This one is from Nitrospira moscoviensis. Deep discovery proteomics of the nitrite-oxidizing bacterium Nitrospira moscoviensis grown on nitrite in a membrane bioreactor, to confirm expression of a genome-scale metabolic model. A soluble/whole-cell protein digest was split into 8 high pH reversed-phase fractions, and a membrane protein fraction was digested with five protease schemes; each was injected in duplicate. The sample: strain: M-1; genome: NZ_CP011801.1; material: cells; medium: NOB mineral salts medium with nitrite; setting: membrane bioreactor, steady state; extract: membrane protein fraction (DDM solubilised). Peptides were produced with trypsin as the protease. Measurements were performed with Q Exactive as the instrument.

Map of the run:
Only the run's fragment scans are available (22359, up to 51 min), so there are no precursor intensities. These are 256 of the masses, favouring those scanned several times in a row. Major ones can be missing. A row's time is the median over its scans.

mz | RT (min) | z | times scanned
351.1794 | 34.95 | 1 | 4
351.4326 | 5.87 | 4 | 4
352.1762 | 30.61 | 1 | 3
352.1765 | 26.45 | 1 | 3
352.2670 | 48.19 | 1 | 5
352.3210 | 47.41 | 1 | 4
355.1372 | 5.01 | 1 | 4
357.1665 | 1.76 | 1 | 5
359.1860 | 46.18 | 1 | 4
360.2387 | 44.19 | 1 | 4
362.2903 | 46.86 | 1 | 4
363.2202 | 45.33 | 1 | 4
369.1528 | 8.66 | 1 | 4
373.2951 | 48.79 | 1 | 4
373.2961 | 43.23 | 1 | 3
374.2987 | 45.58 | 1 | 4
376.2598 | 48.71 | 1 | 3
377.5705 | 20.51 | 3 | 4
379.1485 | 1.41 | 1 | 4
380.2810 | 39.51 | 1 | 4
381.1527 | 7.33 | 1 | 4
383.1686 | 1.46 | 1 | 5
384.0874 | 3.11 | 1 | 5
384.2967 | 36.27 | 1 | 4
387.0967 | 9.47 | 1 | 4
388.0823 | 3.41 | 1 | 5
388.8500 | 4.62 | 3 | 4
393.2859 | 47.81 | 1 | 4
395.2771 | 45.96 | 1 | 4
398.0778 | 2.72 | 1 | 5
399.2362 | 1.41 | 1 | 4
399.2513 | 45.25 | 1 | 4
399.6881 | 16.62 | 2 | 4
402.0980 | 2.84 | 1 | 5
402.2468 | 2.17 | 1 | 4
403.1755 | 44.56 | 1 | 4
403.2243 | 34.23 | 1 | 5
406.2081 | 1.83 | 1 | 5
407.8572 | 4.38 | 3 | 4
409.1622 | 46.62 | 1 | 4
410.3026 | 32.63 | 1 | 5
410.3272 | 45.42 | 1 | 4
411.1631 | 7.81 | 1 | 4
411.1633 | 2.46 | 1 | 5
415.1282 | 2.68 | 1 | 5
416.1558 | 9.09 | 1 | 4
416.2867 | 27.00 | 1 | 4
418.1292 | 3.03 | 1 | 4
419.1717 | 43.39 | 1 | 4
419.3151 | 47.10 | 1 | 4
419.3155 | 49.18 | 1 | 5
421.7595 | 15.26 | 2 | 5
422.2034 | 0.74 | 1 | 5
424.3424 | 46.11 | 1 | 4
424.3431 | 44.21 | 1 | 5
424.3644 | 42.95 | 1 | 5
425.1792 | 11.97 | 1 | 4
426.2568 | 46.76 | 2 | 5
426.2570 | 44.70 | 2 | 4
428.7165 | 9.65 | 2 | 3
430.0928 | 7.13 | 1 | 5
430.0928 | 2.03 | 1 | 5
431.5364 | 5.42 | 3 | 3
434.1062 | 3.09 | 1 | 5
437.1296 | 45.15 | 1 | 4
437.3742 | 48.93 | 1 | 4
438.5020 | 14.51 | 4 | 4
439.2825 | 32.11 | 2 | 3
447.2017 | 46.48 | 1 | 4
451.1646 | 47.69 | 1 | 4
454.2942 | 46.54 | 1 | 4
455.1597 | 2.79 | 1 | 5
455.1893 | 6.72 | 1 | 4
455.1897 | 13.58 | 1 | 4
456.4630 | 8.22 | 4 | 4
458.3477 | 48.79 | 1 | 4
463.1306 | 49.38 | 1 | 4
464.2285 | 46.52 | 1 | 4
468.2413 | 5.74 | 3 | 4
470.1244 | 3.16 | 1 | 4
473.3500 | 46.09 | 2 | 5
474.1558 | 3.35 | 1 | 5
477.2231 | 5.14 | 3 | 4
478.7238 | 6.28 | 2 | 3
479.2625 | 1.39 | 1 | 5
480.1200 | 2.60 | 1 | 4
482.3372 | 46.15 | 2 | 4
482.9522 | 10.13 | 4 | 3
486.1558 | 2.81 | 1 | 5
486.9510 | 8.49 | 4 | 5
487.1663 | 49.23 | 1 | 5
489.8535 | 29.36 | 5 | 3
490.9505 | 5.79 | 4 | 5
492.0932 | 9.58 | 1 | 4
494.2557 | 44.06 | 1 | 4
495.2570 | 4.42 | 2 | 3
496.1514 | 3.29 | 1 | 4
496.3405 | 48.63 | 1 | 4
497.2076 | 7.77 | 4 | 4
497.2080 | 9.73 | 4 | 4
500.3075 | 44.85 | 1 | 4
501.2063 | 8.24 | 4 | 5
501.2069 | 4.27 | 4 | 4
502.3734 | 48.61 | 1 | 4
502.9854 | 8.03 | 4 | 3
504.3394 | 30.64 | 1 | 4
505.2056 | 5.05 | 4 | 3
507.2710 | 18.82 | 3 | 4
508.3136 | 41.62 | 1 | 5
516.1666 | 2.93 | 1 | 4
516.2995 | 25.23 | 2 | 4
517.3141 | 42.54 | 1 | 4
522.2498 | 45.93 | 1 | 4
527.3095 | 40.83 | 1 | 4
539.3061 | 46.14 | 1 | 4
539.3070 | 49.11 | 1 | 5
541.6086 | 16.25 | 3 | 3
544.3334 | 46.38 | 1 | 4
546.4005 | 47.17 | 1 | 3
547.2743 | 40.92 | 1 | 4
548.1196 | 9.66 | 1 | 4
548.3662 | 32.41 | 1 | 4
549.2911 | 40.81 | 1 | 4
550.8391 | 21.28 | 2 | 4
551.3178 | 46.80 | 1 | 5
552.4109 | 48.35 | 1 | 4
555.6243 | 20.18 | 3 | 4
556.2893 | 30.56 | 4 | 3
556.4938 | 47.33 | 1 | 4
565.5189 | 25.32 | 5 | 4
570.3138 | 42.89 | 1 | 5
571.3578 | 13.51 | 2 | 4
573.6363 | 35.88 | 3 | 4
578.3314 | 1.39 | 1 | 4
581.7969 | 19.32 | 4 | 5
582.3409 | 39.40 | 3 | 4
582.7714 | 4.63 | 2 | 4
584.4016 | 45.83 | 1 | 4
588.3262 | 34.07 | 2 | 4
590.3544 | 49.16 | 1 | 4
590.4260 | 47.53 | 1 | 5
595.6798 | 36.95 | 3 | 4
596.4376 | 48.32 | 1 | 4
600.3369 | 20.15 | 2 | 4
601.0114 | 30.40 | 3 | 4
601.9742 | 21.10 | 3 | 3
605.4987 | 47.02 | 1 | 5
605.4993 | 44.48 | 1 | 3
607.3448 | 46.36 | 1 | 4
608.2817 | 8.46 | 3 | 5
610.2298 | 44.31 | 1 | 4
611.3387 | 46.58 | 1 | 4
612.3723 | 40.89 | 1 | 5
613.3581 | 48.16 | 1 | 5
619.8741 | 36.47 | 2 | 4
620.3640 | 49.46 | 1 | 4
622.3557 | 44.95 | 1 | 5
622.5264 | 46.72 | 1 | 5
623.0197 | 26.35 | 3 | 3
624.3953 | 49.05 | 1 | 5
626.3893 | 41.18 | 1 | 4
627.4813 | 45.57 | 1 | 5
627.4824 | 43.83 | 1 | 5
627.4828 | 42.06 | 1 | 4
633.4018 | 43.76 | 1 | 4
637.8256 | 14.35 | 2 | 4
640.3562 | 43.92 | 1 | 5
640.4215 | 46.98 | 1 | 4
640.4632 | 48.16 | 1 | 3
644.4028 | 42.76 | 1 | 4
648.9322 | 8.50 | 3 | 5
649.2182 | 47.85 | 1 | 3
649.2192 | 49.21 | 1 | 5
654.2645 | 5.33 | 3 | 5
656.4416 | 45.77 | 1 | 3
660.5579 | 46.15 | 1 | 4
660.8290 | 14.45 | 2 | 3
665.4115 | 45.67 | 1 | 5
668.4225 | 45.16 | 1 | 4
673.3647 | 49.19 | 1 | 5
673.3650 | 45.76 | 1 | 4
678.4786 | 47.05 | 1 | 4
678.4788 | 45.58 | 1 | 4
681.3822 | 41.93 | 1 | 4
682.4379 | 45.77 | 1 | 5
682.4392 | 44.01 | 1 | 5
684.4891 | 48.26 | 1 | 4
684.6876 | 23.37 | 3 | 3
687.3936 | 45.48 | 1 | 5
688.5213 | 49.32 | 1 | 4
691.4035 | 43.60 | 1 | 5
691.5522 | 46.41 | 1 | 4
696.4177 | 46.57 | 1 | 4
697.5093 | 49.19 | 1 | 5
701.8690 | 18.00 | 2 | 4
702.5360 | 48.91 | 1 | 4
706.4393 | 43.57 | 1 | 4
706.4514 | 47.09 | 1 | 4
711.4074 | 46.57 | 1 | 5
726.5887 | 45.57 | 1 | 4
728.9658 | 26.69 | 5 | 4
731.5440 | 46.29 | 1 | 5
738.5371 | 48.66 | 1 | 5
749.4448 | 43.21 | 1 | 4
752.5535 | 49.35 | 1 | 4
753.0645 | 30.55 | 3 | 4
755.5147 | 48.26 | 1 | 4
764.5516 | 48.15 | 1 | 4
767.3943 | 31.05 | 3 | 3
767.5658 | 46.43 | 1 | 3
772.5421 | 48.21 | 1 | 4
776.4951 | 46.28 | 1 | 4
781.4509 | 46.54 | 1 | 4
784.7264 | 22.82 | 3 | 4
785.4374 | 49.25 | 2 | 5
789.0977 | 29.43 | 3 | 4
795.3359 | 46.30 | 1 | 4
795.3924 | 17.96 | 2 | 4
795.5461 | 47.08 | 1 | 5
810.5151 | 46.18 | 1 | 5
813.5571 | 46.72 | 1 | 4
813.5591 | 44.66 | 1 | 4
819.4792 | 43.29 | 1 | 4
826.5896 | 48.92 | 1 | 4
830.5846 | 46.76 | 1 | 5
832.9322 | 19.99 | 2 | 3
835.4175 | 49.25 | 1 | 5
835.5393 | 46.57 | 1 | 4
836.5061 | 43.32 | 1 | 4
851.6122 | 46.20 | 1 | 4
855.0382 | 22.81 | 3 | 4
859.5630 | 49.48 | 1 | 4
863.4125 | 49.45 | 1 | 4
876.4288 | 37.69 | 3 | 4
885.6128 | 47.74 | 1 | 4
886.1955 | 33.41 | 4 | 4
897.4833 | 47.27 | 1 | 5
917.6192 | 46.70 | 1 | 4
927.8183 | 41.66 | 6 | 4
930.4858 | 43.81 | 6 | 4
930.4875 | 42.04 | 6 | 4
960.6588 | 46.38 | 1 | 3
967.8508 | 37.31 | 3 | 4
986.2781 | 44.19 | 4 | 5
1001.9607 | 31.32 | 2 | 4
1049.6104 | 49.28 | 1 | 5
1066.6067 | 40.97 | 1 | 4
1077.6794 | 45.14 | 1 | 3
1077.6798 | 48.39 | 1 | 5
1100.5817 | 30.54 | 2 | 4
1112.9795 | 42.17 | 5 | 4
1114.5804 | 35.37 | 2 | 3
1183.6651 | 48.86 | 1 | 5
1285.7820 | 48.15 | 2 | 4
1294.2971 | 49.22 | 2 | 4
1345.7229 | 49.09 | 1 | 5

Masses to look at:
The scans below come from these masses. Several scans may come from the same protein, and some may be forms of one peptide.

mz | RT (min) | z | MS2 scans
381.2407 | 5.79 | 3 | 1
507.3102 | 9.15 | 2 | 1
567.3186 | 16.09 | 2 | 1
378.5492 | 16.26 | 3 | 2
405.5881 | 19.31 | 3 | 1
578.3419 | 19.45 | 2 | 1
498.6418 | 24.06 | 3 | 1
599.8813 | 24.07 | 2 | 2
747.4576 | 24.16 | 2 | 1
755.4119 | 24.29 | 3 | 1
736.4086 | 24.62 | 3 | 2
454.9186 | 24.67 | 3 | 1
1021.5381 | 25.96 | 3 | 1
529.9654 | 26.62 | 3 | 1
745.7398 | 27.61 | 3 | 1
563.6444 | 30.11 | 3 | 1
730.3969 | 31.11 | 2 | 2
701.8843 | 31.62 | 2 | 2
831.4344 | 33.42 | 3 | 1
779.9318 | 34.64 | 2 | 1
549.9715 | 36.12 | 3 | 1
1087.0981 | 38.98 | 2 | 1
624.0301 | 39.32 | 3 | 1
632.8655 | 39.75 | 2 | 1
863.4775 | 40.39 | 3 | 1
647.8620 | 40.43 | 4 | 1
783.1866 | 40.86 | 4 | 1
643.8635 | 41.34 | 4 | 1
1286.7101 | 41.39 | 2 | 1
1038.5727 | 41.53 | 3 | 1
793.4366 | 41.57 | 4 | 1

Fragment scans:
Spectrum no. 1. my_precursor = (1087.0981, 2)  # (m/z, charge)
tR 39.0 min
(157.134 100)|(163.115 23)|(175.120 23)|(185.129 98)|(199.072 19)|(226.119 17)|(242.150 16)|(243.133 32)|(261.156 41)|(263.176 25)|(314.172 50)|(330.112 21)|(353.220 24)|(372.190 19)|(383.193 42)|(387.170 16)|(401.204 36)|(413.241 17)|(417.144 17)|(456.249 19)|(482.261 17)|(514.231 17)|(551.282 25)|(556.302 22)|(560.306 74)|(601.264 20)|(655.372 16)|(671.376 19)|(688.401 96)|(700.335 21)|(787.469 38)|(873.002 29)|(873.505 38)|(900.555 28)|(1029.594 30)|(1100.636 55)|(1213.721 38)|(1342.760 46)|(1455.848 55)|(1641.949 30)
Peak assignments: y2 (261.156), y5 (560.306), y6 (688.401), y7 (787.469), y8 (900.555), y9 (1029.594), y10 (1100.636), y11 (1213.721), y12 (1342.760), y13 (1455.848), y15 (1641.949), b2 (185.129), b3 (314.172), b4 (401.204), y3-H2O (372.190), y6-NH3 (671.376), b4-H2O (383.193), b5-H2O (514.231), b6-H2O (601.264), b7-H2O (700.335), a2 (157.134), IE internal (243.133), AELV internal (413.241)
Match: AIESMSVLELAELVKGLENK
Match confidence: 0.99
Protein: Multifunctional fusion protein (rplJL, A0A0K2G9H7)

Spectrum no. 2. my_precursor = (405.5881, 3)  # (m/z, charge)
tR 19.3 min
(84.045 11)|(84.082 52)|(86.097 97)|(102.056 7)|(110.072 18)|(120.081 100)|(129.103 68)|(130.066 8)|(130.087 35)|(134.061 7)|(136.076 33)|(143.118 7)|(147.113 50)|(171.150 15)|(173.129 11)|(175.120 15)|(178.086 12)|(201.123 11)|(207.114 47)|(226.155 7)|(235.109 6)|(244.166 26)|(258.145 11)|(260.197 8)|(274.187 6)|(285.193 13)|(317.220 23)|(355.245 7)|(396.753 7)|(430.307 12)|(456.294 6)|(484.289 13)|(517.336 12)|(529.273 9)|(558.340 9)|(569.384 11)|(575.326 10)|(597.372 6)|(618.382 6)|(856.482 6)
Peak assignments: y1 (147.113), y2 (260.197), y3 (317.220), y4 (430.307), y5 (517.336), y6 (618.382), y10++ (558.340), b3 (355.245), b4 (484.289), b5 (597.372), y1-H2O (129.103), y1-NH3 (130.087), a2 (171.150), a4 (456.294), SLG internal (258.145), imm. E-H2O (84.045), imm. K-NH3 (84.082), imm. L/I (86.097), imm. E (102.056)
Match: VVRELTSLGLK
Match confidence: 0.99
Protein: Multifunctional fusion protein (rplJL, A0A0K2G9H7)

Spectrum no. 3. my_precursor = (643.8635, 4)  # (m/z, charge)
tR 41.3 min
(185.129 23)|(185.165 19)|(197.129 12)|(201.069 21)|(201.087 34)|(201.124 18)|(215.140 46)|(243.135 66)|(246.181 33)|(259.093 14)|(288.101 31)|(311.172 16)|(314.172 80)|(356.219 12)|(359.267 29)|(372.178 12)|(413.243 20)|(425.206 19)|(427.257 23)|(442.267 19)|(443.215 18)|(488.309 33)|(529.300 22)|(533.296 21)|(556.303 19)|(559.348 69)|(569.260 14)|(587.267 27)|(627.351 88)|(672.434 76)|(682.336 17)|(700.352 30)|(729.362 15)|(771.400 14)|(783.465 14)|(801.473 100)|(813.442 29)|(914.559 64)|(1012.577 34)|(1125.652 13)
Peak assignments: y2 (246.181), y3 (359.267), y4 (488.309), y5 (559.348), y6 (672.434), y7 (801.473), y8 (914.559), b2 (201.124), b5 (587.267), b6 (700.352), b7 (813.442), b9 (1012.577), b10 (1125.652), y7-H2O (783.465), b3-H2O (311.172), b5-H2O (569.260), b6-H2O (682.336), b14-H2O++ (771.400), AI internal (185.129), AE internal (201.087), EL-CO internal (215.140), EL internal (243.135), EE internal (259.093), AIE internal (314.172), ELI internal (356.219), EEL internal (372.178), AELV internal (413.243), LELA internal (427.257), KAIE internal (442.267), ELAE internal (443.215)
Match: LSQEELIKAIESMSVLELAELVK
Match confidence: 0.99
Protein: Multifunctional fusion protein (rplJL, A0A0K2G9H7)

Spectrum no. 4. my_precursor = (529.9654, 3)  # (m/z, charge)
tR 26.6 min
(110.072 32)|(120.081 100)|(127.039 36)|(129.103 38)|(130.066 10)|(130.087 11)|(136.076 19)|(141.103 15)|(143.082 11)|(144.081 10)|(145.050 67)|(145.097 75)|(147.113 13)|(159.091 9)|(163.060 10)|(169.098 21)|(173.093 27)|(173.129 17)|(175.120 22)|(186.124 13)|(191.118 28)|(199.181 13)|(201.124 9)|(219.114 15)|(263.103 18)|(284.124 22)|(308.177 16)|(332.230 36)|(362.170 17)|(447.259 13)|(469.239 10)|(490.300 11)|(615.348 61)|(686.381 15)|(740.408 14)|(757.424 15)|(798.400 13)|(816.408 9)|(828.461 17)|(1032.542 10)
Peak assignments: y1 (147.113), y2 (332.230), y3 (447.259), y5 (615.348), y5++ (308.177), y6 (686.381), y7 (757.424), y8 (828.461), b2 (173.093), y1-H2O (129.103), y1-NH3 (130.087), a2 (145.097), AP-CO internal (141.103), AA internal (143.082), AP internal (169.098), AF-CO internal (191.118), AF internal (219.114), FD internal (263.103), PAD internal (284.124), FDV internal (362.170), PADK[Carbamidomethyl] internal (469.239), imm. F (120.081)
Match: TAFDVILAAAPADK[Carbamidomethyl]K
Match confidence: 0.90
Protein: Multifunctional fusion protein (rplJL, A0A0K2G9H7)

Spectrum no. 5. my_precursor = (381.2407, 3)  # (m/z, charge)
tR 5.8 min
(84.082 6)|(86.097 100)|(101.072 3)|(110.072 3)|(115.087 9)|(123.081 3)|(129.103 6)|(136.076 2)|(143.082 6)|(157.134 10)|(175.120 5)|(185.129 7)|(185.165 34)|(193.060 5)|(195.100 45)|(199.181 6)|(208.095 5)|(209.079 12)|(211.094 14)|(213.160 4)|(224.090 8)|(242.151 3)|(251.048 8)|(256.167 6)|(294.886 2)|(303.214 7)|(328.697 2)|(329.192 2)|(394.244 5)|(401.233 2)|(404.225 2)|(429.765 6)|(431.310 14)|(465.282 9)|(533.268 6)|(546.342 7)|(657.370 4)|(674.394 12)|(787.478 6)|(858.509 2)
Peak assignments: y2 (303.214), y3 (431.310), y4 (546.342), y5 (674.394), y6 (787.478), y6++ (394.244), y7 (858.509), y7++ (429.765), y8++ (465.282), b2 (213.160), y1-H2O (129.103), y5-NH3 (657.370), y5-H2O++ (328.697), y5-NH3++ (329.192), a2 (185.165), AA-CO internal (115.087), AA internal (143.082), IA-CO internal (157.134), IA internal (185.129), IQ internal (242.151), IAA internal (256.167), imm. K-NH3 (84.082), imm. L/I (86.097), imm. Q (101.072)
Match: VIAAIQDKRK
Match confidence: 0.99
Protein: Multifunctional fusion protein (rplJL, A0A0K2G9H7)

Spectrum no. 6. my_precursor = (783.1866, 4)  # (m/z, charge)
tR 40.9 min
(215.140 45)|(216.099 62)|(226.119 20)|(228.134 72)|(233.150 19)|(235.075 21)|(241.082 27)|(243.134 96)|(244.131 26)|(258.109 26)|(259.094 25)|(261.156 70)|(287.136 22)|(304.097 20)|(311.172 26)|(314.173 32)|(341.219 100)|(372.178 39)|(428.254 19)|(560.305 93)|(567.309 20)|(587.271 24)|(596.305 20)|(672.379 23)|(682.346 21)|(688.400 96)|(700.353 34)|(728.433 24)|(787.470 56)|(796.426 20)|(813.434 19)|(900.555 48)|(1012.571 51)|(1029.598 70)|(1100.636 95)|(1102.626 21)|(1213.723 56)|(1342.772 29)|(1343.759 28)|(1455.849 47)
Relative to scan 3, the neutral mass is about 557.29 Da heavier. Recurring here: that scan's b5, b6, b7 and b9.
Peak assignments: y2 (261.156), y5 (560.305), y6 (688.400), y7 (787.470), y8 (900.555), y9 (1029.598), y10 (1100.636), y11 (1213.723), y12 (1342.772), y13 (1455.849), y13++ (728.433), b5 (587.271), b6 (700.353), b7 (813.434), b9 (1012.571), y2-NH3 (244.131), b3-H2O (311.172), b6-H2O (682.346), EL-CO internal (215.140), SQ internal (216.099), SM[Oxidation] internal (235.075), EE-H2O internal (241.082), EL internal (243.134), QE internal (258.109), EE internal (259.094), AIE internal (314.173), EEL internal (372.178), KGLE internal (428.254)
Match: LSQEELIKAIESM[Oxidation]SVLELAELVKGLENK
Match confidence: 0.90
Protein: Multifunctional fusion protein (rplJL, A0A0K2G9H7)

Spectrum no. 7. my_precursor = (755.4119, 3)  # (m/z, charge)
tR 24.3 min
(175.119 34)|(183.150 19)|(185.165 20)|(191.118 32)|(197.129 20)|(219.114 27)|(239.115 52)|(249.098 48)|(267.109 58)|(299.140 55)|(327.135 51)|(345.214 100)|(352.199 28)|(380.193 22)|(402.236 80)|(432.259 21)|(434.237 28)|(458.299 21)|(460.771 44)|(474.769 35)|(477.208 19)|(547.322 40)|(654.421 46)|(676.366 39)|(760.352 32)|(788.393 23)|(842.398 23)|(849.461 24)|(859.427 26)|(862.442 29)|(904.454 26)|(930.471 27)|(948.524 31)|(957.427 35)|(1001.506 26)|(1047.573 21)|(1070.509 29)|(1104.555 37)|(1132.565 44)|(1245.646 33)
Peak assignments: y3 (345.214), y4 (458.299), y6 (654.421), y10 (1104.555), b2 (239.115), b3 (352.199), b8 (849.461), b9 (948.524), b9++ (474.769)
Match: THLK[Carbamidomethyl]GPTGVVIGYDDPVLPTK
Match confidence: 0.35
Protein: Multifunctional fusion protein (rplJL, A0A0K2G9H7), if the peptide is right

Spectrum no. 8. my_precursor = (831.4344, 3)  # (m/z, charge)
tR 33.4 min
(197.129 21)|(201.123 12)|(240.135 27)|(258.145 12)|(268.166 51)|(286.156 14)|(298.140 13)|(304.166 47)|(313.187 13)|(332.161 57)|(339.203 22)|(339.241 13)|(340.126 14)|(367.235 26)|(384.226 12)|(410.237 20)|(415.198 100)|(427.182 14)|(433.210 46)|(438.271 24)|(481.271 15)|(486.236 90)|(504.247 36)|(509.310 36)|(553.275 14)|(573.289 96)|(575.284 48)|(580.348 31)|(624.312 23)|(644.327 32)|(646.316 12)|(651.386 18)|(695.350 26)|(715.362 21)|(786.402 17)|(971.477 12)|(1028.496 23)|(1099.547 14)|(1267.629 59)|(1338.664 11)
Peak assignments: y5 (573.289), y6 (644.327), y7 (715.362), y8 (786.402), y11 (971.477), y12 (1028.496), y13 (1099.547), y15 (1267.629), y16 (1338.664), b3 (332.161), b4 (433.210), b5 (504.247), b6 (575.284), b7 (646.316), y2-H2O (258.145), b4-H2O (415.198), a3 (304.166), PV internal (197.129), VT internal (201.123), AAP internal (240.135), APV internal (268.166), PAE internal (298.140), AVAA internal (313.187), AAPV internal (339.203), PVAV internal (367.235), PAEE internal (427.182), PVAVA internal (438.271), PVAVAA internal (509.310)
Match: [Formyl]-FGVTAAAPVAVAAAPAAGGGAAAAPAEEK
Match confidence: 0.90
Protein: Multifunctional fusion protein (rplJL, A0A0K2G9H7)

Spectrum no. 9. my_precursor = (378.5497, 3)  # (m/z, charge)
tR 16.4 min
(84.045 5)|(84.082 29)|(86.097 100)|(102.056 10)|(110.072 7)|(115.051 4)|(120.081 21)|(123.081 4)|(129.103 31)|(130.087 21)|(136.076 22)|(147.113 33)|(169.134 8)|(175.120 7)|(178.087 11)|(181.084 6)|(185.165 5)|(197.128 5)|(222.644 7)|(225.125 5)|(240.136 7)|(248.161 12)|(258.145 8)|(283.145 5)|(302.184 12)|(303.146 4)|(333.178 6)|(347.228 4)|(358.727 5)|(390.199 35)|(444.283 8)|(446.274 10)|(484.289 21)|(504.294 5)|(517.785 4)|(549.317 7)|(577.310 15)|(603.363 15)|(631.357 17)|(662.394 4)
Peak assignments: y1 (147.113), y3 (333.178), y4 (390.199), y9++ (517.785), b4 (484.289), b5 (631.357), y1-H2O (129.103), y1-NH3 (130.087), y2-H2O (258.145), a2 (185.165), a5 (603.363), GG internal (115.051), imm. E-H2O (84.045), imm. K-NH3 (84.082), imm. L/I (86.097), imm. E (102.056), imm. F (120.081)
Match: VLRDFIGGEK
Match confidence: 0.99
Protein: Multifunctional fusion protein (rplJL, A0A0K2G9H7)

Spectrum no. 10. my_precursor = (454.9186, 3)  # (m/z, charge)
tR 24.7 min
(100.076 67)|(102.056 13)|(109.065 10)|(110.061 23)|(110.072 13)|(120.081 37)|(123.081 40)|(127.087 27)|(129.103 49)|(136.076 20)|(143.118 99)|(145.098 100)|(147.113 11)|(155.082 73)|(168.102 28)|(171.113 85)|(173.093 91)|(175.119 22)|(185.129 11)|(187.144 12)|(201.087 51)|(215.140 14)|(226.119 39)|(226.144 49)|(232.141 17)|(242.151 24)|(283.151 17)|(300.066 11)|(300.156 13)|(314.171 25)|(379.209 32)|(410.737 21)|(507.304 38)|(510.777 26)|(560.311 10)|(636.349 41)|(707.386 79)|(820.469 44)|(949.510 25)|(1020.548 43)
Peak assignments: y1 (175.119), y2 (232.141), y3 (379.209), y4 (507.304), y5 (636.349), y6 (707.386), y7 (820.469), y7++ (410.737), y8 (949.510), y9 (1020.548), y9++ (510.777), y10++ (560.311), b2 (173.093), b2-H2O (155.082), b3-H2O (226.119), a2 (145.098), AV-CO internal (143.118), AV internal (171.113), LA internal (185.129), AE internal (201.087), AVA internal (242.151), VAE internal (300.156), AEL internal (314.171), imm. E (102.056), imm. F (120.081)
Match: ATAVAELAEKFGR
Match confidence: 0.99
Protein: Multifunctional fusion protein (rplJL, A0A0K2G9H7)

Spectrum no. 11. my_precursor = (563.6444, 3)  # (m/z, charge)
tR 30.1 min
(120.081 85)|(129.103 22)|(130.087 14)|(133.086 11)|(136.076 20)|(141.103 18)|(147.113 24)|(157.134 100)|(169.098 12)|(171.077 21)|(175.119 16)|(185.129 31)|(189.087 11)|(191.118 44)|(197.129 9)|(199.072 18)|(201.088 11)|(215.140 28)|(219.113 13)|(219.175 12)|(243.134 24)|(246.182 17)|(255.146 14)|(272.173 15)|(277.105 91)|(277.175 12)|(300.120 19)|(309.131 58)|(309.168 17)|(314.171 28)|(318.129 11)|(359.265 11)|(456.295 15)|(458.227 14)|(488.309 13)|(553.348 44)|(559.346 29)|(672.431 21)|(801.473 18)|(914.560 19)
Peak assignments: no assignments
Match: unidentified

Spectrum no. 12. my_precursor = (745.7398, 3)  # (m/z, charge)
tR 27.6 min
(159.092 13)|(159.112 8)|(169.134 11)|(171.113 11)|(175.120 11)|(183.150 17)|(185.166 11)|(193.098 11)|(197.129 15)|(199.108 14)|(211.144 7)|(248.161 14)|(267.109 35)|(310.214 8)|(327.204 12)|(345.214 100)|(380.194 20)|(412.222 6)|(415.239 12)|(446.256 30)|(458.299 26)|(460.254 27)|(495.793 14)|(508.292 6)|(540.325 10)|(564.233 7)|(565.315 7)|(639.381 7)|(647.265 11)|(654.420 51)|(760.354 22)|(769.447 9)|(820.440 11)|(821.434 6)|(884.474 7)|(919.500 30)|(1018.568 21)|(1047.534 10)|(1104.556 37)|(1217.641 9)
Peak assignments: y2 (248.161), y3 (345.214), y4 (458.299), y6 (654.420), y7 (769.447), y8 (884.474), y9 (1047.534), y10 (1104.556), y11 (1217.641), b2 (267.109), b3 (380.194), b4 (508.292), b5 (565.315), b8 (820.440), b9 (919.500), b9++ (460.254), b10 (1018.568), y3-H2O (327.204), PV-CO internal (169.134), IG internal (171.113), LP-CO internal (183.150), PV internal (197.129), PT internal (199.108), LP internal (211.144), PVL internal (310.214)
Match: [Formyl]-THLKGPTGVVIGYDDPVLPTK
Match confidence: 0.85
Protein: Multifunctional fusion protein (rplJL, A0A0K2G9H7)

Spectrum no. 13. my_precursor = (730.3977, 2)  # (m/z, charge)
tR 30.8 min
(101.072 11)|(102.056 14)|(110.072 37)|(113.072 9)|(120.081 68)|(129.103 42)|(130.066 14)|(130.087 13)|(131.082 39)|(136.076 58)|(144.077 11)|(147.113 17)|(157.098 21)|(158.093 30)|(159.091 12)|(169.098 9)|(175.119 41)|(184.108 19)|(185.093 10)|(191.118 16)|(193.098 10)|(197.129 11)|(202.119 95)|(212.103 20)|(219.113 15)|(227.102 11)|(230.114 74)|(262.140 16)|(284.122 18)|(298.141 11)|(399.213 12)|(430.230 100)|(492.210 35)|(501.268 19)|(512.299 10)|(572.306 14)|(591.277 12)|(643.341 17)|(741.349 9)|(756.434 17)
Peak assignments: y1 (147.113), y2 (262.140), y4 (430.230), y5 (501.268), y6 (572.306), y7 (643.341), y8 (756.434), b2 (230.114), b4 (492.210), b5 (591.277), y1-H2O (129.103), y1-NH3 (130.087), b2-H2O (212.103), a1 (131.082), a2 (202.119), AP internal (169.098), AF-CO internal (191.118), AF internal (219.113), PAD internal (284.122), imm. F (120.081)
Match: [Carbamidomethyl]-TAFDVILAAAPADK
Match confidence: 0.70
Protein: Multifunctional fusion protein (rplJL, A0A0K2G9H7), if the peptide is right

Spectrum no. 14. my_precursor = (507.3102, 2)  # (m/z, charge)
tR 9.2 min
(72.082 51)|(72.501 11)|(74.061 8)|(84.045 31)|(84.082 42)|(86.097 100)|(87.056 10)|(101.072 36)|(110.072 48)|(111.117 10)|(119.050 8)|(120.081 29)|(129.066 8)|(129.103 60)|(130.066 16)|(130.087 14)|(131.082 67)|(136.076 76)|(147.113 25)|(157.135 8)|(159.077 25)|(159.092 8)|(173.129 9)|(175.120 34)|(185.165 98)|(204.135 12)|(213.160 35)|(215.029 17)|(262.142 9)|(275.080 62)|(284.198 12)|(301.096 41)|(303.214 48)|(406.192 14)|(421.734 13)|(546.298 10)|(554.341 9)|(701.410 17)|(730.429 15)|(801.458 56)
Against scan 5, the neutral mass is about 128.09 Da lighter. Shared peaks include that scan's b2. Moved by the same mass: that scan's y2 to 175.120 (y1 here), y3 to 303.214 (y2 here), y5 to 546.298 (y4 here), y7 to 730.429 (y6 here).
Peak assignments: y1 (175.120), y2 (303.214), y4 (546.298), y6 (730.429), y7 (801.458), b2 (213.160), b3 (284.198), a2 (185.165), imm. V (72.082), imm. Q-NH3 (84.045), imm. K-NH3 (84.082), imm. L/I (86.097), imm. Q (101.072)
Match: VIAAIQDKR
Match confidence: 0.98
Protein: Multifunctional fusion protein (rplJL, A0A0K2G9H7)

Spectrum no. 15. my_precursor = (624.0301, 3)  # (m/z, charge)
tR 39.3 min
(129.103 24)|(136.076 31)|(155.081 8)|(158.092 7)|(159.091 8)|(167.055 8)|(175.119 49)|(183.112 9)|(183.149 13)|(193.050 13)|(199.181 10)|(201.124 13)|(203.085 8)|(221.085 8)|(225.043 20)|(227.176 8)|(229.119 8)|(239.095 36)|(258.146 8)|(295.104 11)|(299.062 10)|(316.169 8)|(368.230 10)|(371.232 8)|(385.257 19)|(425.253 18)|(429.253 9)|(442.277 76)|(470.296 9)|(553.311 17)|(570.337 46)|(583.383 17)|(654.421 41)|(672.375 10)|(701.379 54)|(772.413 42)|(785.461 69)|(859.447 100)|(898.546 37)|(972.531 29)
Peak assignments: y1 (175.119), y3 (385.257), y4 (442.277), y5 (570.337), y6 (701.379), y7 (772.413), y8 (859.447), y9 (972.531), b2 (258.146), b4 (470.296), b5 (583.383), b6 (654.421), b7 (785.461), b8 (898.546), y1-NH3 (158.092), y3-NH3 (368.230), y4-NH3 (425.253), y5-NH3 (553.311), GP internal (155.081), LS-H2O internal (183.112), LI-CO internal (199.181), LS internal (201.124), AM internal (203.085), LI internal (227.176), EV internal (229.119), IAM internal (316.169), LIAM internal (429.253)
Match: KEVLIAMLLSAMQGPIR
Match confidence: 0.99
Protein: Multifunctional fusion protein (rplJL, A0A0K2G9H7)

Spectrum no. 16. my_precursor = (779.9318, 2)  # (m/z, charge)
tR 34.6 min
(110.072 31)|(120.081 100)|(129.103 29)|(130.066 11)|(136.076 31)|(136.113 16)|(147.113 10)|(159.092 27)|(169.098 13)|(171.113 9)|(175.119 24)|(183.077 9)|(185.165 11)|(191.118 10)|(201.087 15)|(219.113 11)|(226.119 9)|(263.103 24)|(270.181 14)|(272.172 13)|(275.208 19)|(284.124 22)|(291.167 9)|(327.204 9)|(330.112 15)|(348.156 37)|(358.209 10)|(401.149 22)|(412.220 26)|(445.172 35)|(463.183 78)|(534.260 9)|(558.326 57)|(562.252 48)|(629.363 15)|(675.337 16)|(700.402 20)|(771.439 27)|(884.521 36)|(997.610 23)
Peak assignments: y1 (147.113), y2 (275.208), y5 (558.326), y6 (629.363), y7 (700.402), y8 (771.439), y9 (884.521), y10 (997.610), b2 (201.087), b3 (348.156), b4 (463.183), b5 (562.252), b6 (675.337), y1-H2O (129.103), b2-H2O (183.077), b4-H2O (445.172), a5 (534.260), AP internal (169.098), AF-CO internal (191.118), AF internal (219.113), FD internal (263.103), PAD internal (284.124), LAAA internal (327.204), PADK internal (412.220), imm. F (120.081)
Match: [Formyl]-TAFDVILAAAPADKK
Match confidence: 0.90
Protein: Multifunctional fusion protein (rplJL, A0A0K2G9H7)

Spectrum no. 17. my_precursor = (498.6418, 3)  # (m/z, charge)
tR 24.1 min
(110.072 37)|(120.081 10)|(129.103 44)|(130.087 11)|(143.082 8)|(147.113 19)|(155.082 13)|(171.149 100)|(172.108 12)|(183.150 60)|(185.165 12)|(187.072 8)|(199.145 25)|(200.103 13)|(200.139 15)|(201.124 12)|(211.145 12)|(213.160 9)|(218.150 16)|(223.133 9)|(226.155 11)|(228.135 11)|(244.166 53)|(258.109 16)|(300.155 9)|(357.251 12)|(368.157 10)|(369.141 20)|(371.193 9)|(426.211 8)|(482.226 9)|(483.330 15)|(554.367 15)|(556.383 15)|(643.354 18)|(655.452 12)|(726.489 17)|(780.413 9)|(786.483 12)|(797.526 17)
Peak assignments: y1 (147.113), y2 (244.166), y3 (357.251), y5 (556.383), y6 (655.452), y7 (726.489), y8 (797.526), b2 (199.145), y1-H2O (129.103), y1-NH3 (130.087), y2-H2O (226.155), a2 (171.149), AAD internal (258.109), ADL internal (300.155), AADL internal (371.193)
Match: VVQAADLAAVAKLPK
Match confidence: 0.99
Protein: Multifunctional fusion protein (rplJL, A0A0K2G9H7)

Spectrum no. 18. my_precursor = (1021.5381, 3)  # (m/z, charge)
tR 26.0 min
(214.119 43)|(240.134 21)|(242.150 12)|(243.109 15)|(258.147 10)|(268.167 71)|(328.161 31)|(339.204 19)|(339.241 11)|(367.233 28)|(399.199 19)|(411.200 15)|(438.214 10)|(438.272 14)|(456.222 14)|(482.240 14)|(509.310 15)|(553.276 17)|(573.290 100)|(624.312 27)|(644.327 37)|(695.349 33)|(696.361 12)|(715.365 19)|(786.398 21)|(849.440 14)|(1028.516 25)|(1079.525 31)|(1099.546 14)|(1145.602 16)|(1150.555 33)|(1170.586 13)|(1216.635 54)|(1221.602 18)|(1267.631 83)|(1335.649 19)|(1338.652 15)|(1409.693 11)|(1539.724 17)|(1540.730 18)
Peak assignments: y5 (573.290), y6 (644.327), y7 (715.365), y8 (786.398), y12 (1028.516), y13 (1099.546), y14 (1170.586), y15 (1267.631), y16 (1338.652), y17 (1409.693), b11 (1145.602), b12 (1216.635), y2-H2O (258.147), y17-H2O++ (696.361), AAA internal (214.119), AAP internal (240.134), AVA internal (242.150), AGGG internal (243.109), APV internal (268.167), AAPV internal (339.204), PVAV internal (367.233), PAAGGG internal (411.200), PVAVA internal (438.272), PVAVAA internal (509.310)
Match: GLENK[Carbamidomethyl]FGVTAAAPVAVAAAPAAGGGAAAAPAEEK
Match confidence: 0.20
Not ruled out: [Carbamidomethyl]-GLENKFGVTAAAPVAVAAAPAAGGGAAAAPAEEK (0.10); GLE[Carbamidomethyl]NKFGVTAAAPVAVAAAPAAGGGAAAAPAEEK (0.05)
The site of the modification is ambiguous.
Protein: Multifunctional fusion protein (rplJL, A0A0K2G9H7), if the peptide is right

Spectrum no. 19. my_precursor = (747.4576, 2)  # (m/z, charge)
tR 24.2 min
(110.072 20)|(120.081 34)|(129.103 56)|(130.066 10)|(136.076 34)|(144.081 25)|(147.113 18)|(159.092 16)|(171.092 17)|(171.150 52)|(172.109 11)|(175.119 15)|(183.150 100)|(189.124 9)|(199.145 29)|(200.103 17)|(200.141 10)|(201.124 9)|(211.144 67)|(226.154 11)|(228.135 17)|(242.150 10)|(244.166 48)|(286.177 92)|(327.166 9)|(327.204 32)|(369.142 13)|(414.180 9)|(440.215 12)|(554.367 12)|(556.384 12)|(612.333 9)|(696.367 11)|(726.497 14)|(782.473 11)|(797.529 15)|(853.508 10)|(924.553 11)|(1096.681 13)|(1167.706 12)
The same neutral mass as scan 17, at another charge and at about the same time. The peaks in common include that scan's b2, y1, y2, y5, y7 and y8.
Peak assignments: y1 (147.113), y2 (244.166), y5 (556.384), y7 (726.497), y8 (797.529), y11 (1096.681), y12 (1167.706), b2 (199.145), b3 (327.204), y1-H2O (129.103), y2-H2O (226.154), a2 (171.150), AAV internal (242.150)
Match: VVQAADLAAVAKLPK
Match confidence: 0.99
Protein: Multifunctional fusion protein (rplJL, A0A0K2G9H7)

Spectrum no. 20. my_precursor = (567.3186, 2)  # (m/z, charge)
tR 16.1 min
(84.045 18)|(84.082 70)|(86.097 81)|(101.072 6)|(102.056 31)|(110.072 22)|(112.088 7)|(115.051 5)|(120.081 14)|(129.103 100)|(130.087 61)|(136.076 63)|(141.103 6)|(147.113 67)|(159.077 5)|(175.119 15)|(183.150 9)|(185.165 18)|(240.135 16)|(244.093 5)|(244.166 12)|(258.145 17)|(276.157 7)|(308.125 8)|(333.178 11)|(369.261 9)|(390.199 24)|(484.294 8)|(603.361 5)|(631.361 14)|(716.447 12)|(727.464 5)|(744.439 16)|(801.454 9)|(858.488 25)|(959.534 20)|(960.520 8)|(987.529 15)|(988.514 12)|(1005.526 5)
The same neutral mass as scan 9, in a different charge state and at about the same time. The peaks in common include that scan's b4, b5, y1, y3 and y4.
Peak assignments: y1 (147.113), y2 (276.157), y3 (333.178), y4 (390.199), b3 (369.261), b4 (484.294), b5 (631.361), b6 (744.439), b7 (801.454), b8 (858.488), b9 (987.529), y1-H2O (129.103), y1-NH3 (130.087), y2-H2O (258.145), a2 (185.165), a5 (603.361), a6 (716.447), a9 (959.534), GG internal (115.051), GGE internal (244.093), imm. E-H2O (84.045), imm. K-NH3 (84.082), imm. L/I (86.097), imm. E (102.056), imm. R-NH3 (112.088), imm. F (120.081)
Match: VLRDFIGGEK
Match confidence: 0.99
Protein: Multifunctional fusion protein (rplJL, A0A0K2G9H7)

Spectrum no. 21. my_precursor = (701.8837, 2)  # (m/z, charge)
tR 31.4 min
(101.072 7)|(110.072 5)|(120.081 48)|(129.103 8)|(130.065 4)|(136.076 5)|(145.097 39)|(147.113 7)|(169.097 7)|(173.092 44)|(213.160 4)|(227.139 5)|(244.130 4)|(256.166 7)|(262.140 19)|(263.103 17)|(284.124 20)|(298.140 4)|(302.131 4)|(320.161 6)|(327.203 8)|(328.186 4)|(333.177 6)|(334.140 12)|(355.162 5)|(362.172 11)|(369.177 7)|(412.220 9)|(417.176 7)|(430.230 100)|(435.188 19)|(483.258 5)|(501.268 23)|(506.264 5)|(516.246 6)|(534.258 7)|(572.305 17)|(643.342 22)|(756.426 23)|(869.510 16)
Against scan 4, this peptide measures about 185.12 Da lighter. Recurring here: scan 4's b2 and y1. Moved by the same mass: that scan's y3 to 262.140 (y2 here), y5 to 430.230 (y4 here), y6 to 501.268 (y5 here), y7 to 572.305 (y6 here), y8 to 643.342 (y7 here).
Peak assignments: y1 (147.113), y2 (262.140), y3 (333.177), y4 (430.230), y5 (501.268), y6 (572.305), y7 (643.342), y8 (756.426), y9 (869.510), b2 (173.092), b3 (320.161), b4 (435.188), b5 (534.258), y1-H2O (129.103), y2-H2O (244.130), y4-H2O (412.220), y5-H2O (483.258), b4-H2O (417.176), b5-H2O (516.246), a2 (145.097), a5 (506.264), AP internal (169.097), VI internal (213.160), LAA internal (256.166), FD internal (263.103), PAD internal (284.124), LAAA internal (327.203), DVI internal (328.186), AFD internal (334.140), APAD internal (355.162), FDV internal (362.172), imm. F (120.081)
Match: TAFDVILAAAPADK
Match confidence: 0.99
Protein: Multifunctional fusion protein (rplJL, A0A0K2G9H7)

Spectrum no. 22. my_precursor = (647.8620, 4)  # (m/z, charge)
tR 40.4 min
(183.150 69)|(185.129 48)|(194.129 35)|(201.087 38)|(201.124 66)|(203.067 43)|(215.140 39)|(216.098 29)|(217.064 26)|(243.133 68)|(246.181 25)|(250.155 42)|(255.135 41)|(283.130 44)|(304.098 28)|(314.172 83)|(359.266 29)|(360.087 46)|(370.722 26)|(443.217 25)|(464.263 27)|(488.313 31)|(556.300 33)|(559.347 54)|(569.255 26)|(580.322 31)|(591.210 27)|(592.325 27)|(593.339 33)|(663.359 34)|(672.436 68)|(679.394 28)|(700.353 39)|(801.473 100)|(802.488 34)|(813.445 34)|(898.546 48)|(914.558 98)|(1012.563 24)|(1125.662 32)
Relative to scan 3, this peptide measures about 15.99 Da heavier. Shared peaks include scan 3's b10, y2, y3, y4, y5, y6, y7 and y8.
Peak assignments: y2 (246.181), y3 (359.266), y4 (488.313), y5 (559.347), y6 (672.436), y7 (801.473), y8 (914.558), b2 (201.124), b6 (700.353), b7 (813.445), b9 (1012.563), b10 (1125.662), b5-H2O (569.255), AIE internal (314.172), ELAE internal (443.217)
Match: LSQEELIKAIESM[Oxidation]SVLELAELVK
Match confidence: 0.99
Protein: Multifunctional fusion protein (rplJL, A0A0K2G9H7)

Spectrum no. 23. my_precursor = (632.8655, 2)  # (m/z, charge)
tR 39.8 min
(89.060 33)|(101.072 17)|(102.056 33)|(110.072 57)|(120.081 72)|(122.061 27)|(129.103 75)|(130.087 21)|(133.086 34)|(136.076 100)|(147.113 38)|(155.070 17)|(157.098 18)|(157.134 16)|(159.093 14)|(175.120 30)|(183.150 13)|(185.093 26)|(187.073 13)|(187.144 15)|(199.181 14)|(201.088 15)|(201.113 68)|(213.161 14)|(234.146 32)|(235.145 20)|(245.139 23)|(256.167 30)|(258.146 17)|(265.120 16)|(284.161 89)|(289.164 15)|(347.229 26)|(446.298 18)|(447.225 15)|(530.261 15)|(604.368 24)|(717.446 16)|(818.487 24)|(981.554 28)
Peak assignments: y1 (147.113), y2 (234.146), y3 (347.229), y4 (446.298), y6 (604.368), y7 (717.446), y8 (818.487), y9 (981.554), b2 (185.093), b3 (284.161), b4 (447.225), y1-H2O (129.103), y1-NH3 (130.087), b5-H2O (530.261), a2 (157.098), a3 (256.167), VL internal (213.161), SAV internal (258.146), YT internal (265.120), imm. Y (136.076)
Match: [Formyl]-GVVYTLSAVLSK
Match confidence: 0.85
Protein: Multifunctional fusion protein (rplJL, A0A0K2G9H7)

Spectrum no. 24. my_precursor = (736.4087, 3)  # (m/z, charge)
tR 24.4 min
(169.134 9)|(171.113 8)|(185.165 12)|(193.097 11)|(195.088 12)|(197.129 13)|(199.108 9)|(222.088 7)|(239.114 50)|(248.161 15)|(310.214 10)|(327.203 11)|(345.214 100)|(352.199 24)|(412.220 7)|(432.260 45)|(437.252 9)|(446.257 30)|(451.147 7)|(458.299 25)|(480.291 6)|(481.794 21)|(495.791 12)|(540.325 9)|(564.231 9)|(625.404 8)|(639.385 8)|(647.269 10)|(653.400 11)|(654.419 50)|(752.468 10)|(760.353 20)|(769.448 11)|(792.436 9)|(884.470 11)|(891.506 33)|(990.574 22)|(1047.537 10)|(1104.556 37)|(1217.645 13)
Against scan 12, this peptide measures about 27.99 Da lighter. Recurring here: scan 12's y3, y4, y6, y7, y8, y9, y10 and y11. Shifted by that mass: scan 12's b2 to 239.114, b3 to 352.199, b4 to 480.291, b8 to 792.436, b9 to 891.506.
Peak assignments: y2 (248.161), y3 (345.214), y4 (458.299), y6 (654.419), y7 (769.448), y8 (884.470), y9 (1047.537), y10 (1104.556), y11 (1217.645), b2 (239.114), b3 (352.199), b4 (480.291), b8 (792.436), b9 (891.506), b9++ (446.257), b10 (990.574), b10++ (495.791), y3-H2O (327.203), b9-H2O++ (437.252), PV-CO internal (169.134), IG internal (171.113), PV internal (197.129), PT internal (199.108), PVL internal (310.214), GYDD internal (451.147)
Match: THLKGPTGVVIGYDDPVLPTK
Match confidence: 0.99
Protein: Multifunctional fusion protein (rplJL, A0A0K2G9H7)

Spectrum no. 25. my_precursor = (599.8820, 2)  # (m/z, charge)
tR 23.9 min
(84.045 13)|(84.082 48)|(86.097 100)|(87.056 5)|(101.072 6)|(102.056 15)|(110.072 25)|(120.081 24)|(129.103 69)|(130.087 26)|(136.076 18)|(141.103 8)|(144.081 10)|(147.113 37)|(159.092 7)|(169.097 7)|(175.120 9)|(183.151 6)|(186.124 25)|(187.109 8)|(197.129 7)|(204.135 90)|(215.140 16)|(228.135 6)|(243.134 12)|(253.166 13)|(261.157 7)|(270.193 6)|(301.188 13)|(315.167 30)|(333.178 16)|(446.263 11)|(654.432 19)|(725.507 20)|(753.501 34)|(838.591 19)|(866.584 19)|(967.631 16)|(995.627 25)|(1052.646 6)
Peak assignments: y1 (147.113), y2 (204.135), y3 (333.178), y4 (446.263), b2 (270.193), b6 (654.432), b7 (753.501), b8 (866.584), b9 (995.627), b10 (1052.646), y1-H2O (129.103), y1-NH3 (130.087), y2-H2O (186.124), y2-NH3 (187.109), y3-H2O (315.167), b2-NH3 (253.166), a7 (725.507), a8 (838.591), a9 (967.631), IT-H2O internal (197.129), IT internal (215.140), LE internal (243.134), imm. E-H2O (84.045), imm. K-NH3 (84.082), imm. L/I (86.097), imm. E (102.056)
Match: IRITIGVLEGK
Match confidence: 0.99
Protein: Multifunctional fusion protein (rplJL, A0A0K2G9H7)

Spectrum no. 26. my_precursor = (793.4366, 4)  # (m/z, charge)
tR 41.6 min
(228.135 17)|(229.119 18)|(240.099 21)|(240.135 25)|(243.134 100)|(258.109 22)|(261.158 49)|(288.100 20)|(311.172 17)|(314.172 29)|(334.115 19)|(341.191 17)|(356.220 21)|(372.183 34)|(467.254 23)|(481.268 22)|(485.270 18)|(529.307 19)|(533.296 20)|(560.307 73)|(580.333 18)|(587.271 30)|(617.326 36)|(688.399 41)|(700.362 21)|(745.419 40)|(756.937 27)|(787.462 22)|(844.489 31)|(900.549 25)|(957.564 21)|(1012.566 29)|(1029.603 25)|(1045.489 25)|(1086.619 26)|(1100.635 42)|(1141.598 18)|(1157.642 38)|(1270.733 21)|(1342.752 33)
Peak assignments: y2 (261.158), y5 (560.307), y6 (745.419), y7 (844.489), y8 (957.564), y9 (1086.619), y10 (1157.642), y11 (1270.733), y13++ (756.937), b5 (587.271), b6 (700.362), b9 (1012.566), y3-H2O (372.183), y4-H2O (485.270), b3-H2O (311.172), QE-H2O internal (240.099), EL internal (243.134), QE internal (258.109), AIE internal (314.172), ELI internal (356.220)
Match: LSQEELIKAIESMSVLELAELVK[Carbamidomethyl]GLENK
Match confidence: 0.20
Not ruled out: LSQEELIKAIESMSVLELAE[Carbamidomethyl]LVKGLENK (0.10); LSQEELIKAIESMSVLELAELVKGLE[Carbamidomethyl]NK (0.05)
The site of the modification is ambiguous.
Protein: Multifunctional fusion protein (rplJL, A0A0K2G9H7), if the peptide is right

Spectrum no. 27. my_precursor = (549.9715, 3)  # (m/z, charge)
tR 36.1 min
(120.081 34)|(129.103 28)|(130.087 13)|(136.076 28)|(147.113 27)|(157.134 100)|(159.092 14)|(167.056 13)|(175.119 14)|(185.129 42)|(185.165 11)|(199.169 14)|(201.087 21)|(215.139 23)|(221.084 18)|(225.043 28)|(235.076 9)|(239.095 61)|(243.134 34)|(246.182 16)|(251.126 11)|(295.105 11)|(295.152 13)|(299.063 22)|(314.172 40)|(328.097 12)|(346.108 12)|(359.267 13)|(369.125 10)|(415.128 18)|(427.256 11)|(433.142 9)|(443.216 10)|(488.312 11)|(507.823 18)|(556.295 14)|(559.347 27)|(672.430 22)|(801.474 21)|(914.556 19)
Compared with scan 22, this peptide measures about 940.53 Da lighter. Recurring here: that scan's y2, y3, y4, y5, y6, y7 and y8.
Peak assignments: y1 (147.113), y2 (246.182), y3 (359.267), y4 (488.312), y5 (559.347), y6 (672.430), y7 (801.474), y8 (914.556), b2 (185.129), b3 (314.172), y1-H2O (129.103), y1-NH3 (130.087), a2 (157.134), AE internal (201.087), IE-CO internal (215.139), SM[Oxidation] internal (235.076), IE internal (243.134), LELA internal (427.256), ELAE internal (443.216)
Match: AIESM[Oxidation]SVLELAELVK
Match confidence: 0.99
Protein: Multifunctional fusion protein (rplJL, A0A0K2G9H7)

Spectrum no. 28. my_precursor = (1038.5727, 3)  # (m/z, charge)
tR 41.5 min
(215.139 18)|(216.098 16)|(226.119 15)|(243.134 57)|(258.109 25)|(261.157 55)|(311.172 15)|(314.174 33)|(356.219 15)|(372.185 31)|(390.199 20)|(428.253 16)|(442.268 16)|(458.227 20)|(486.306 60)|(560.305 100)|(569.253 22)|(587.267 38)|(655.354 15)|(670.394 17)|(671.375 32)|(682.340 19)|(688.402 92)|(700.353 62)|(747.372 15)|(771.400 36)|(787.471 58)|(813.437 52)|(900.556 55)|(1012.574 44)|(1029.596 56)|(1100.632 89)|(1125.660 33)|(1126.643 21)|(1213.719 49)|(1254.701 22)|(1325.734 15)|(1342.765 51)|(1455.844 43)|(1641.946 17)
Compared with scan 6, the neutral mass is about 16.02 Da lighter. Shared peaks include scan 6's y6, y7, y8, y9, y10, y11, y12 and y13.
Peak assignments: y2 (261.157), y3 (390.199), y5 (560.305), y6 (688.402), y7 (787.471), y8 (900.556), y9 (1029.596), y10 (1100.632), y11 (1213.719), y12 (1342.765), y13 (1455.844), y15 (1641.946), b4 (458.227), b5 (587.267), b6 (700.353), b7 (813.437), b9 (1012.574), b10 (1125.660), b11 (1254.701), b12++ (671.375), y3-H2O (372.185), y6-H2O (670.394), y8-NH3++ (442.268), y12-NH3 (1325.734), b3-H2O (311.172), b5-H2O (569.253), b6-H2O (682.340), b14-H2O++ (771.400), EL-CO internal (215.139), SQ internal (216.098), EL internal (243.134), QE internal (258.109), AIE internal (314.174), ELI internal (356.219), KGLE internal (428.253)
Match: LSQEELIKAIESMSVLELAELVKGLENK
Match confidence: 0.99
Protein: Multifunctional fusion protein (rplJL, A0A0K2G9H7)

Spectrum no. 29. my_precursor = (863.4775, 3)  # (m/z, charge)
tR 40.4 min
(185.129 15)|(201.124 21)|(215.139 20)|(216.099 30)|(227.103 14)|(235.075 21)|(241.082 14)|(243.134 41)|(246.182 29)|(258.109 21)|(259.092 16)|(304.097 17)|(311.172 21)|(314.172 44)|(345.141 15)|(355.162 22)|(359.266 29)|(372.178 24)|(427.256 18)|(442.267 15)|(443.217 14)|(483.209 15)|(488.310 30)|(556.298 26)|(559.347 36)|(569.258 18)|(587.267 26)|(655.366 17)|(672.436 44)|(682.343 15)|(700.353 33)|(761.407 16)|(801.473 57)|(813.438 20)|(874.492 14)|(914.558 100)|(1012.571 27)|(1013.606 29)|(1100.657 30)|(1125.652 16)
The same neutral mass as scan 22, at another charge and at about the same time. The peaks in common include scan 22's b10, y2, y3, y4, y5, y6, y7 and y8.
Peak assignments: y2 (246.182), y3 (359.266), y4 (488.310), y5 (559.347), y6 (672.436), y7 (801.473), y8 (914.558), y10 (1100.657), b2 (201.124), b5 (587.267), b6 (700.353), b7 (813.438), b9 (1012.571), b10 (1125.652), b3-H2O (311.172), b5-H2O (569.258), b6-H2O (682.343), AI internal (185.129), EL-CO internal (215.139), SQ internal (216.099), SM[Oxidation] internal (235.075), EE-H2O internal (241.082), EL internal (243.134), QE internal (258.109), EE internal (259.092), AIE internal (314.172), SQE internal (345.141), EEL internal (372.178), LELA internal (427.256), KAIE internal (442.267), ELAE internal (443.217)
Match: LSQEELIKAIESM[Oxidation]SVLELAELVK
Match confidence: 0.99
Protein: Multifunctional fusion protein (rplJL, A0A0K2G9H7)

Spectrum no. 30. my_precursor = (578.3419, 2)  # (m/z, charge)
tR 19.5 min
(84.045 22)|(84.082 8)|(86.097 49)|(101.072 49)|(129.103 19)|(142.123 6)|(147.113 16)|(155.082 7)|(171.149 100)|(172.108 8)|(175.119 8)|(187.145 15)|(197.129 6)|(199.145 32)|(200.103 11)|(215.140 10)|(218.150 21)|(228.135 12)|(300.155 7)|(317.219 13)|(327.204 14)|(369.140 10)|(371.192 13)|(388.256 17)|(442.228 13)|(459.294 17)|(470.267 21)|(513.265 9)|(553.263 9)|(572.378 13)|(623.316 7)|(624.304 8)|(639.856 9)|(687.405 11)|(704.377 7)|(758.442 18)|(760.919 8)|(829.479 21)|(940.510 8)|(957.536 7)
Compared with scan 19, the neutral mass is about 338.23 Da lighter. Recurring here: that scan's b2, b3 and y1. Moved by the same mass: that scan's y5 to 218.150 (y2 here), y7 to 388.256 (y4 here), y8 to 459.294 (y5 here), y11 to 758.442 (y8 here), y12 to 829.479 (y9 here).
Peak assignments: y1 (147.113), y2 (218.150), y3 (317.219), y4 (388.256), y5 (459.294), y6 (572.378), y7 (687.405), y8 (758.442), y9 (829.479), y10 (957.536), b2 (199.145), b3 (327.204), y1-H2O (129.103), y10-NH3 (940.510), y10-H2O++ (470.267), a2 (171.149), QA-CO internal (172.108), QA internal (200.103), VQ internal (228.135), ADL internal (300.155), AADL internal (371.192), imm. Q-NH3 (84.045), imm. K-NH3 (84.082), imm. L/I (86.097), imm. Q (101.072)
Match: VVQAADLAAVAK
Match confidence: 0.99
Protein: Multifunctional fusion protein (rplJL, A0A0K2G9H7)

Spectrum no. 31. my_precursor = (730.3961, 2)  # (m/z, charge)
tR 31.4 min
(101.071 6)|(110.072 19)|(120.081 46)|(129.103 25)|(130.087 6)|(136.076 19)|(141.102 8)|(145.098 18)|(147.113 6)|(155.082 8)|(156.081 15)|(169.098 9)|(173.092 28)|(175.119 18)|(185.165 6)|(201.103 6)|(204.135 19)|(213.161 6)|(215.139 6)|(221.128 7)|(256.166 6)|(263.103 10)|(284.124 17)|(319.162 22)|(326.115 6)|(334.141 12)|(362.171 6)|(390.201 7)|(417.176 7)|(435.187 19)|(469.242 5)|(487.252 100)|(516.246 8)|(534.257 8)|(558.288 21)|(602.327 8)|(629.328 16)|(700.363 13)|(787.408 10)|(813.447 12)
Relative to scan 21, the neutral mass is about 57.02 Da heavier. Shared peaks include scan 21's b2, b4, b5 and y1. Moved by the same mass: scan 21's y2 to 319.162, y3 to 390.201, y4 to 487.252, y5 to 558.288, y6 to 629.328.
Peak assignments: y1 (147.113), y2 (319.162), y3 (390.201), y4 (487.252), y5 (558.288), y6 (629.328), y7 (700.363), y8 (813.447), b2 (173.092), b4 (435.187), b5 (534.257), y1-H2O (129.103), y1-NH3 (130.087), y4-H2O (469.242), b2-H2O (155.082), b4-H2O (417.176), b5-H2O (516.246), a2 (145.098), AP-CO internal (141.102), AP internal (169.098), VI-CO internal (185.165), VI internal (213.161), LAA internal (256.166), FD internal (263.103), AFD internal (334.141), FDV internal (362.171), imm. F (120.081)
Match: TAFDVILAAAPAD[Carbamidomethyl]K
Match confidence: 0.75
Protein: Multifunctional fusion protein (rplJL, A0A0K2G9H7), if the peptide is right

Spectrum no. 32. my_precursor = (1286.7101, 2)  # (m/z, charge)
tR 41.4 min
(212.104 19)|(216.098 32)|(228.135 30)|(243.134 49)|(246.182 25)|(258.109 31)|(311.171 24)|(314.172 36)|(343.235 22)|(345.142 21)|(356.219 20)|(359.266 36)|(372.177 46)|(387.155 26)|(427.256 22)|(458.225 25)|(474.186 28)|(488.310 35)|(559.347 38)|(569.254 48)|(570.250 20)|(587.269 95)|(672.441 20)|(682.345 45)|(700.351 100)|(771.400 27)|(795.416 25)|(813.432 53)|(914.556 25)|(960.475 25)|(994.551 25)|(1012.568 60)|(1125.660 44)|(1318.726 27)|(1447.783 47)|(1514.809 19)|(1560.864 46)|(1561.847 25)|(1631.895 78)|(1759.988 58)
Same neutral mass as scan 3, in a different charge state and at about the same time. Recurring here: scan 3's b7, b9, b10, y2, y3, y4, y5 and y8.
Peak assignments: y2 (246.182), y3 (359.266), y4 (488.310), y5 (559.347), y8 (914.556), y12 (1318.726), y13 (1447.783), y14 (1560.864), y15 (1631.895), y16 (1759.988), b4 (458.225), b5 (587.269), b6 (700.351), b7 (813.432), b9 (1012.568), b10 (1125.660), b3-H2O (311.171), b5-H2O (569.254), b6-H2O (682.345), b9-H2O (994.551), b14-H2O++ (771.400), SQ internal (216.098), EL internal (243.134), QE internal (258.109), AIE internal (314.172), SQE internal (345.142), ELI internal (356.219), EEL internal (372.177), LELA internal (427.256), SQEE internal (474.186)
Match: LSQEELIKAIESMSVLELAELVK
Match confidence: 0.99
Protein: Multifunctional fusion protein (rplJL, A0A0K2G9H7)

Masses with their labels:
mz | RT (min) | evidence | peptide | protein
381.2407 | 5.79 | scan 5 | VIAAIQDKRK | rplJL
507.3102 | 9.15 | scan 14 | VIAAIQDKR | rplJL
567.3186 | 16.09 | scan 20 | VLRDFIGGEK | rplJL
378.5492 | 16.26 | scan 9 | VLRDFIGGEK | rplJL
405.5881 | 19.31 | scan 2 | VVRELTSLGLK | rplJL
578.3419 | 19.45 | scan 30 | VVQAADLAAVAK | rplJL
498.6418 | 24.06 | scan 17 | VVQAADLAAVAKLPK | rplJL
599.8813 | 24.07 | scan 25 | IRITIGVLEGK | rplJL
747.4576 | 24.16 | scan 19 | VVQAADLAAVAKLPK | rplJL
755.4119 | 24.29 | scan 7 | THLK[Carbamidomethyl]GPTGVVIGYDDPVLPTK (only a guess) | rplJL, if the peptide is right
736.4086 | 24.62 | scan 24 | THLKGPTGVVIGYDDPVLPTK | rplJL
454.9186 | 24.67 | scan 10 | ATAVAELAEKFGR | rplJL
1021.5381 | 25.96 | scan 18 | GLENK[Carbamidomethyl]FGVTAAAPVAVAAAPAAGGGAAAAPAEEK (only a guess) | rplJL, if the peptide is right
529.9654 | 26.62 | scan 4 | TAFDVILAAAPADK[Carbamidomethyl]K | rplJL
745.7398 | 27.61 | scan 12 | [Formyl]-THLKGPTGVVIGYDDPVLPTK | rplJL
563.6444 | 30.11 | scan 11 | not assigned | -
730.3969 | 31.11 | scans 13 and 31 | TAFDVILAAAPAD[Carbamidomethyl]K (uncertain) | rplJL, if the peptide is right
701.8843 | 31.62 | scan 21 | TAFDVILAAAPADK | rplJL
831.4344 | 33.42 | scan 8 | [Formyl]-FGVTAAAPVAVAAAPAAGGGAAAAPAEEK | rplJL
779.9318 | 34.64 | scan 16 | [Formyl]-TAFDVILAAAPADKK | rplJL
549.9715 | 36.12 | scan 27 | AIESM[Oxidation]SVLELAELVK | rplJL
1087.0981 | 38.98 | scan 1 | AIESMSVLELAELVKGLENK | rplJL
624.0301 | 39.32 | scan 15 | KEVLIAMLLSAMQGPIR | rplJL
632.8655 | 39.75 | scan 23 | [Formyl]-GVVYTLSAVLSK | rplJL
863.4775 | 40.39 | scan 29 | LSQEELIKAIESM[Oxidation]SVLELAELVK | rplJL
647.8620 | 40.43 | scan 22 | LSQEELIKAIESM[Oxidation]SVLELAELVK | rplJL
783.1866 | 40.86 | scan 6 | LSQEELIKAIESM[Oxidation]SVLELAELVKGLENK | rplJL
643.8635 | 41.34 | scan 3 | LSQEELIKAIESMSVLELAELVK | rplJL
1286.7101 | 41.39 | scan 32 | LSQEELIKAIESMSVLELAELVK | rplJL
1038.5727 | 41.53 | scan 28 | LSQEELIKAIESMSVLELAELVKGLENK | rplJL
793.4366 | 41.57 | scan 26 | LSQEELIKAIESMSVLELAELVK[Carbamidomethyl]GLENK (only a guess) | rplJL, if the peptide is right

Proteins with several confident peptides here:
- Scans 1, 2, 3, 4, 5, 6, 8, 9, 10, 12, 14, 15, 16, 17, 19, 20, 21, 22, 23, 24, 25, 27, 28, 29, 30 and 32: 18 peptides of Multifunctional fusion protein (rplJL, A0A0K2G9H7). These scans cover residues 7-19, 72-102, 107-161, 165-174, 186-257 and 263-273 of its 312 residues. Scans 7, 13, 18, 26 and 31 may belong here too.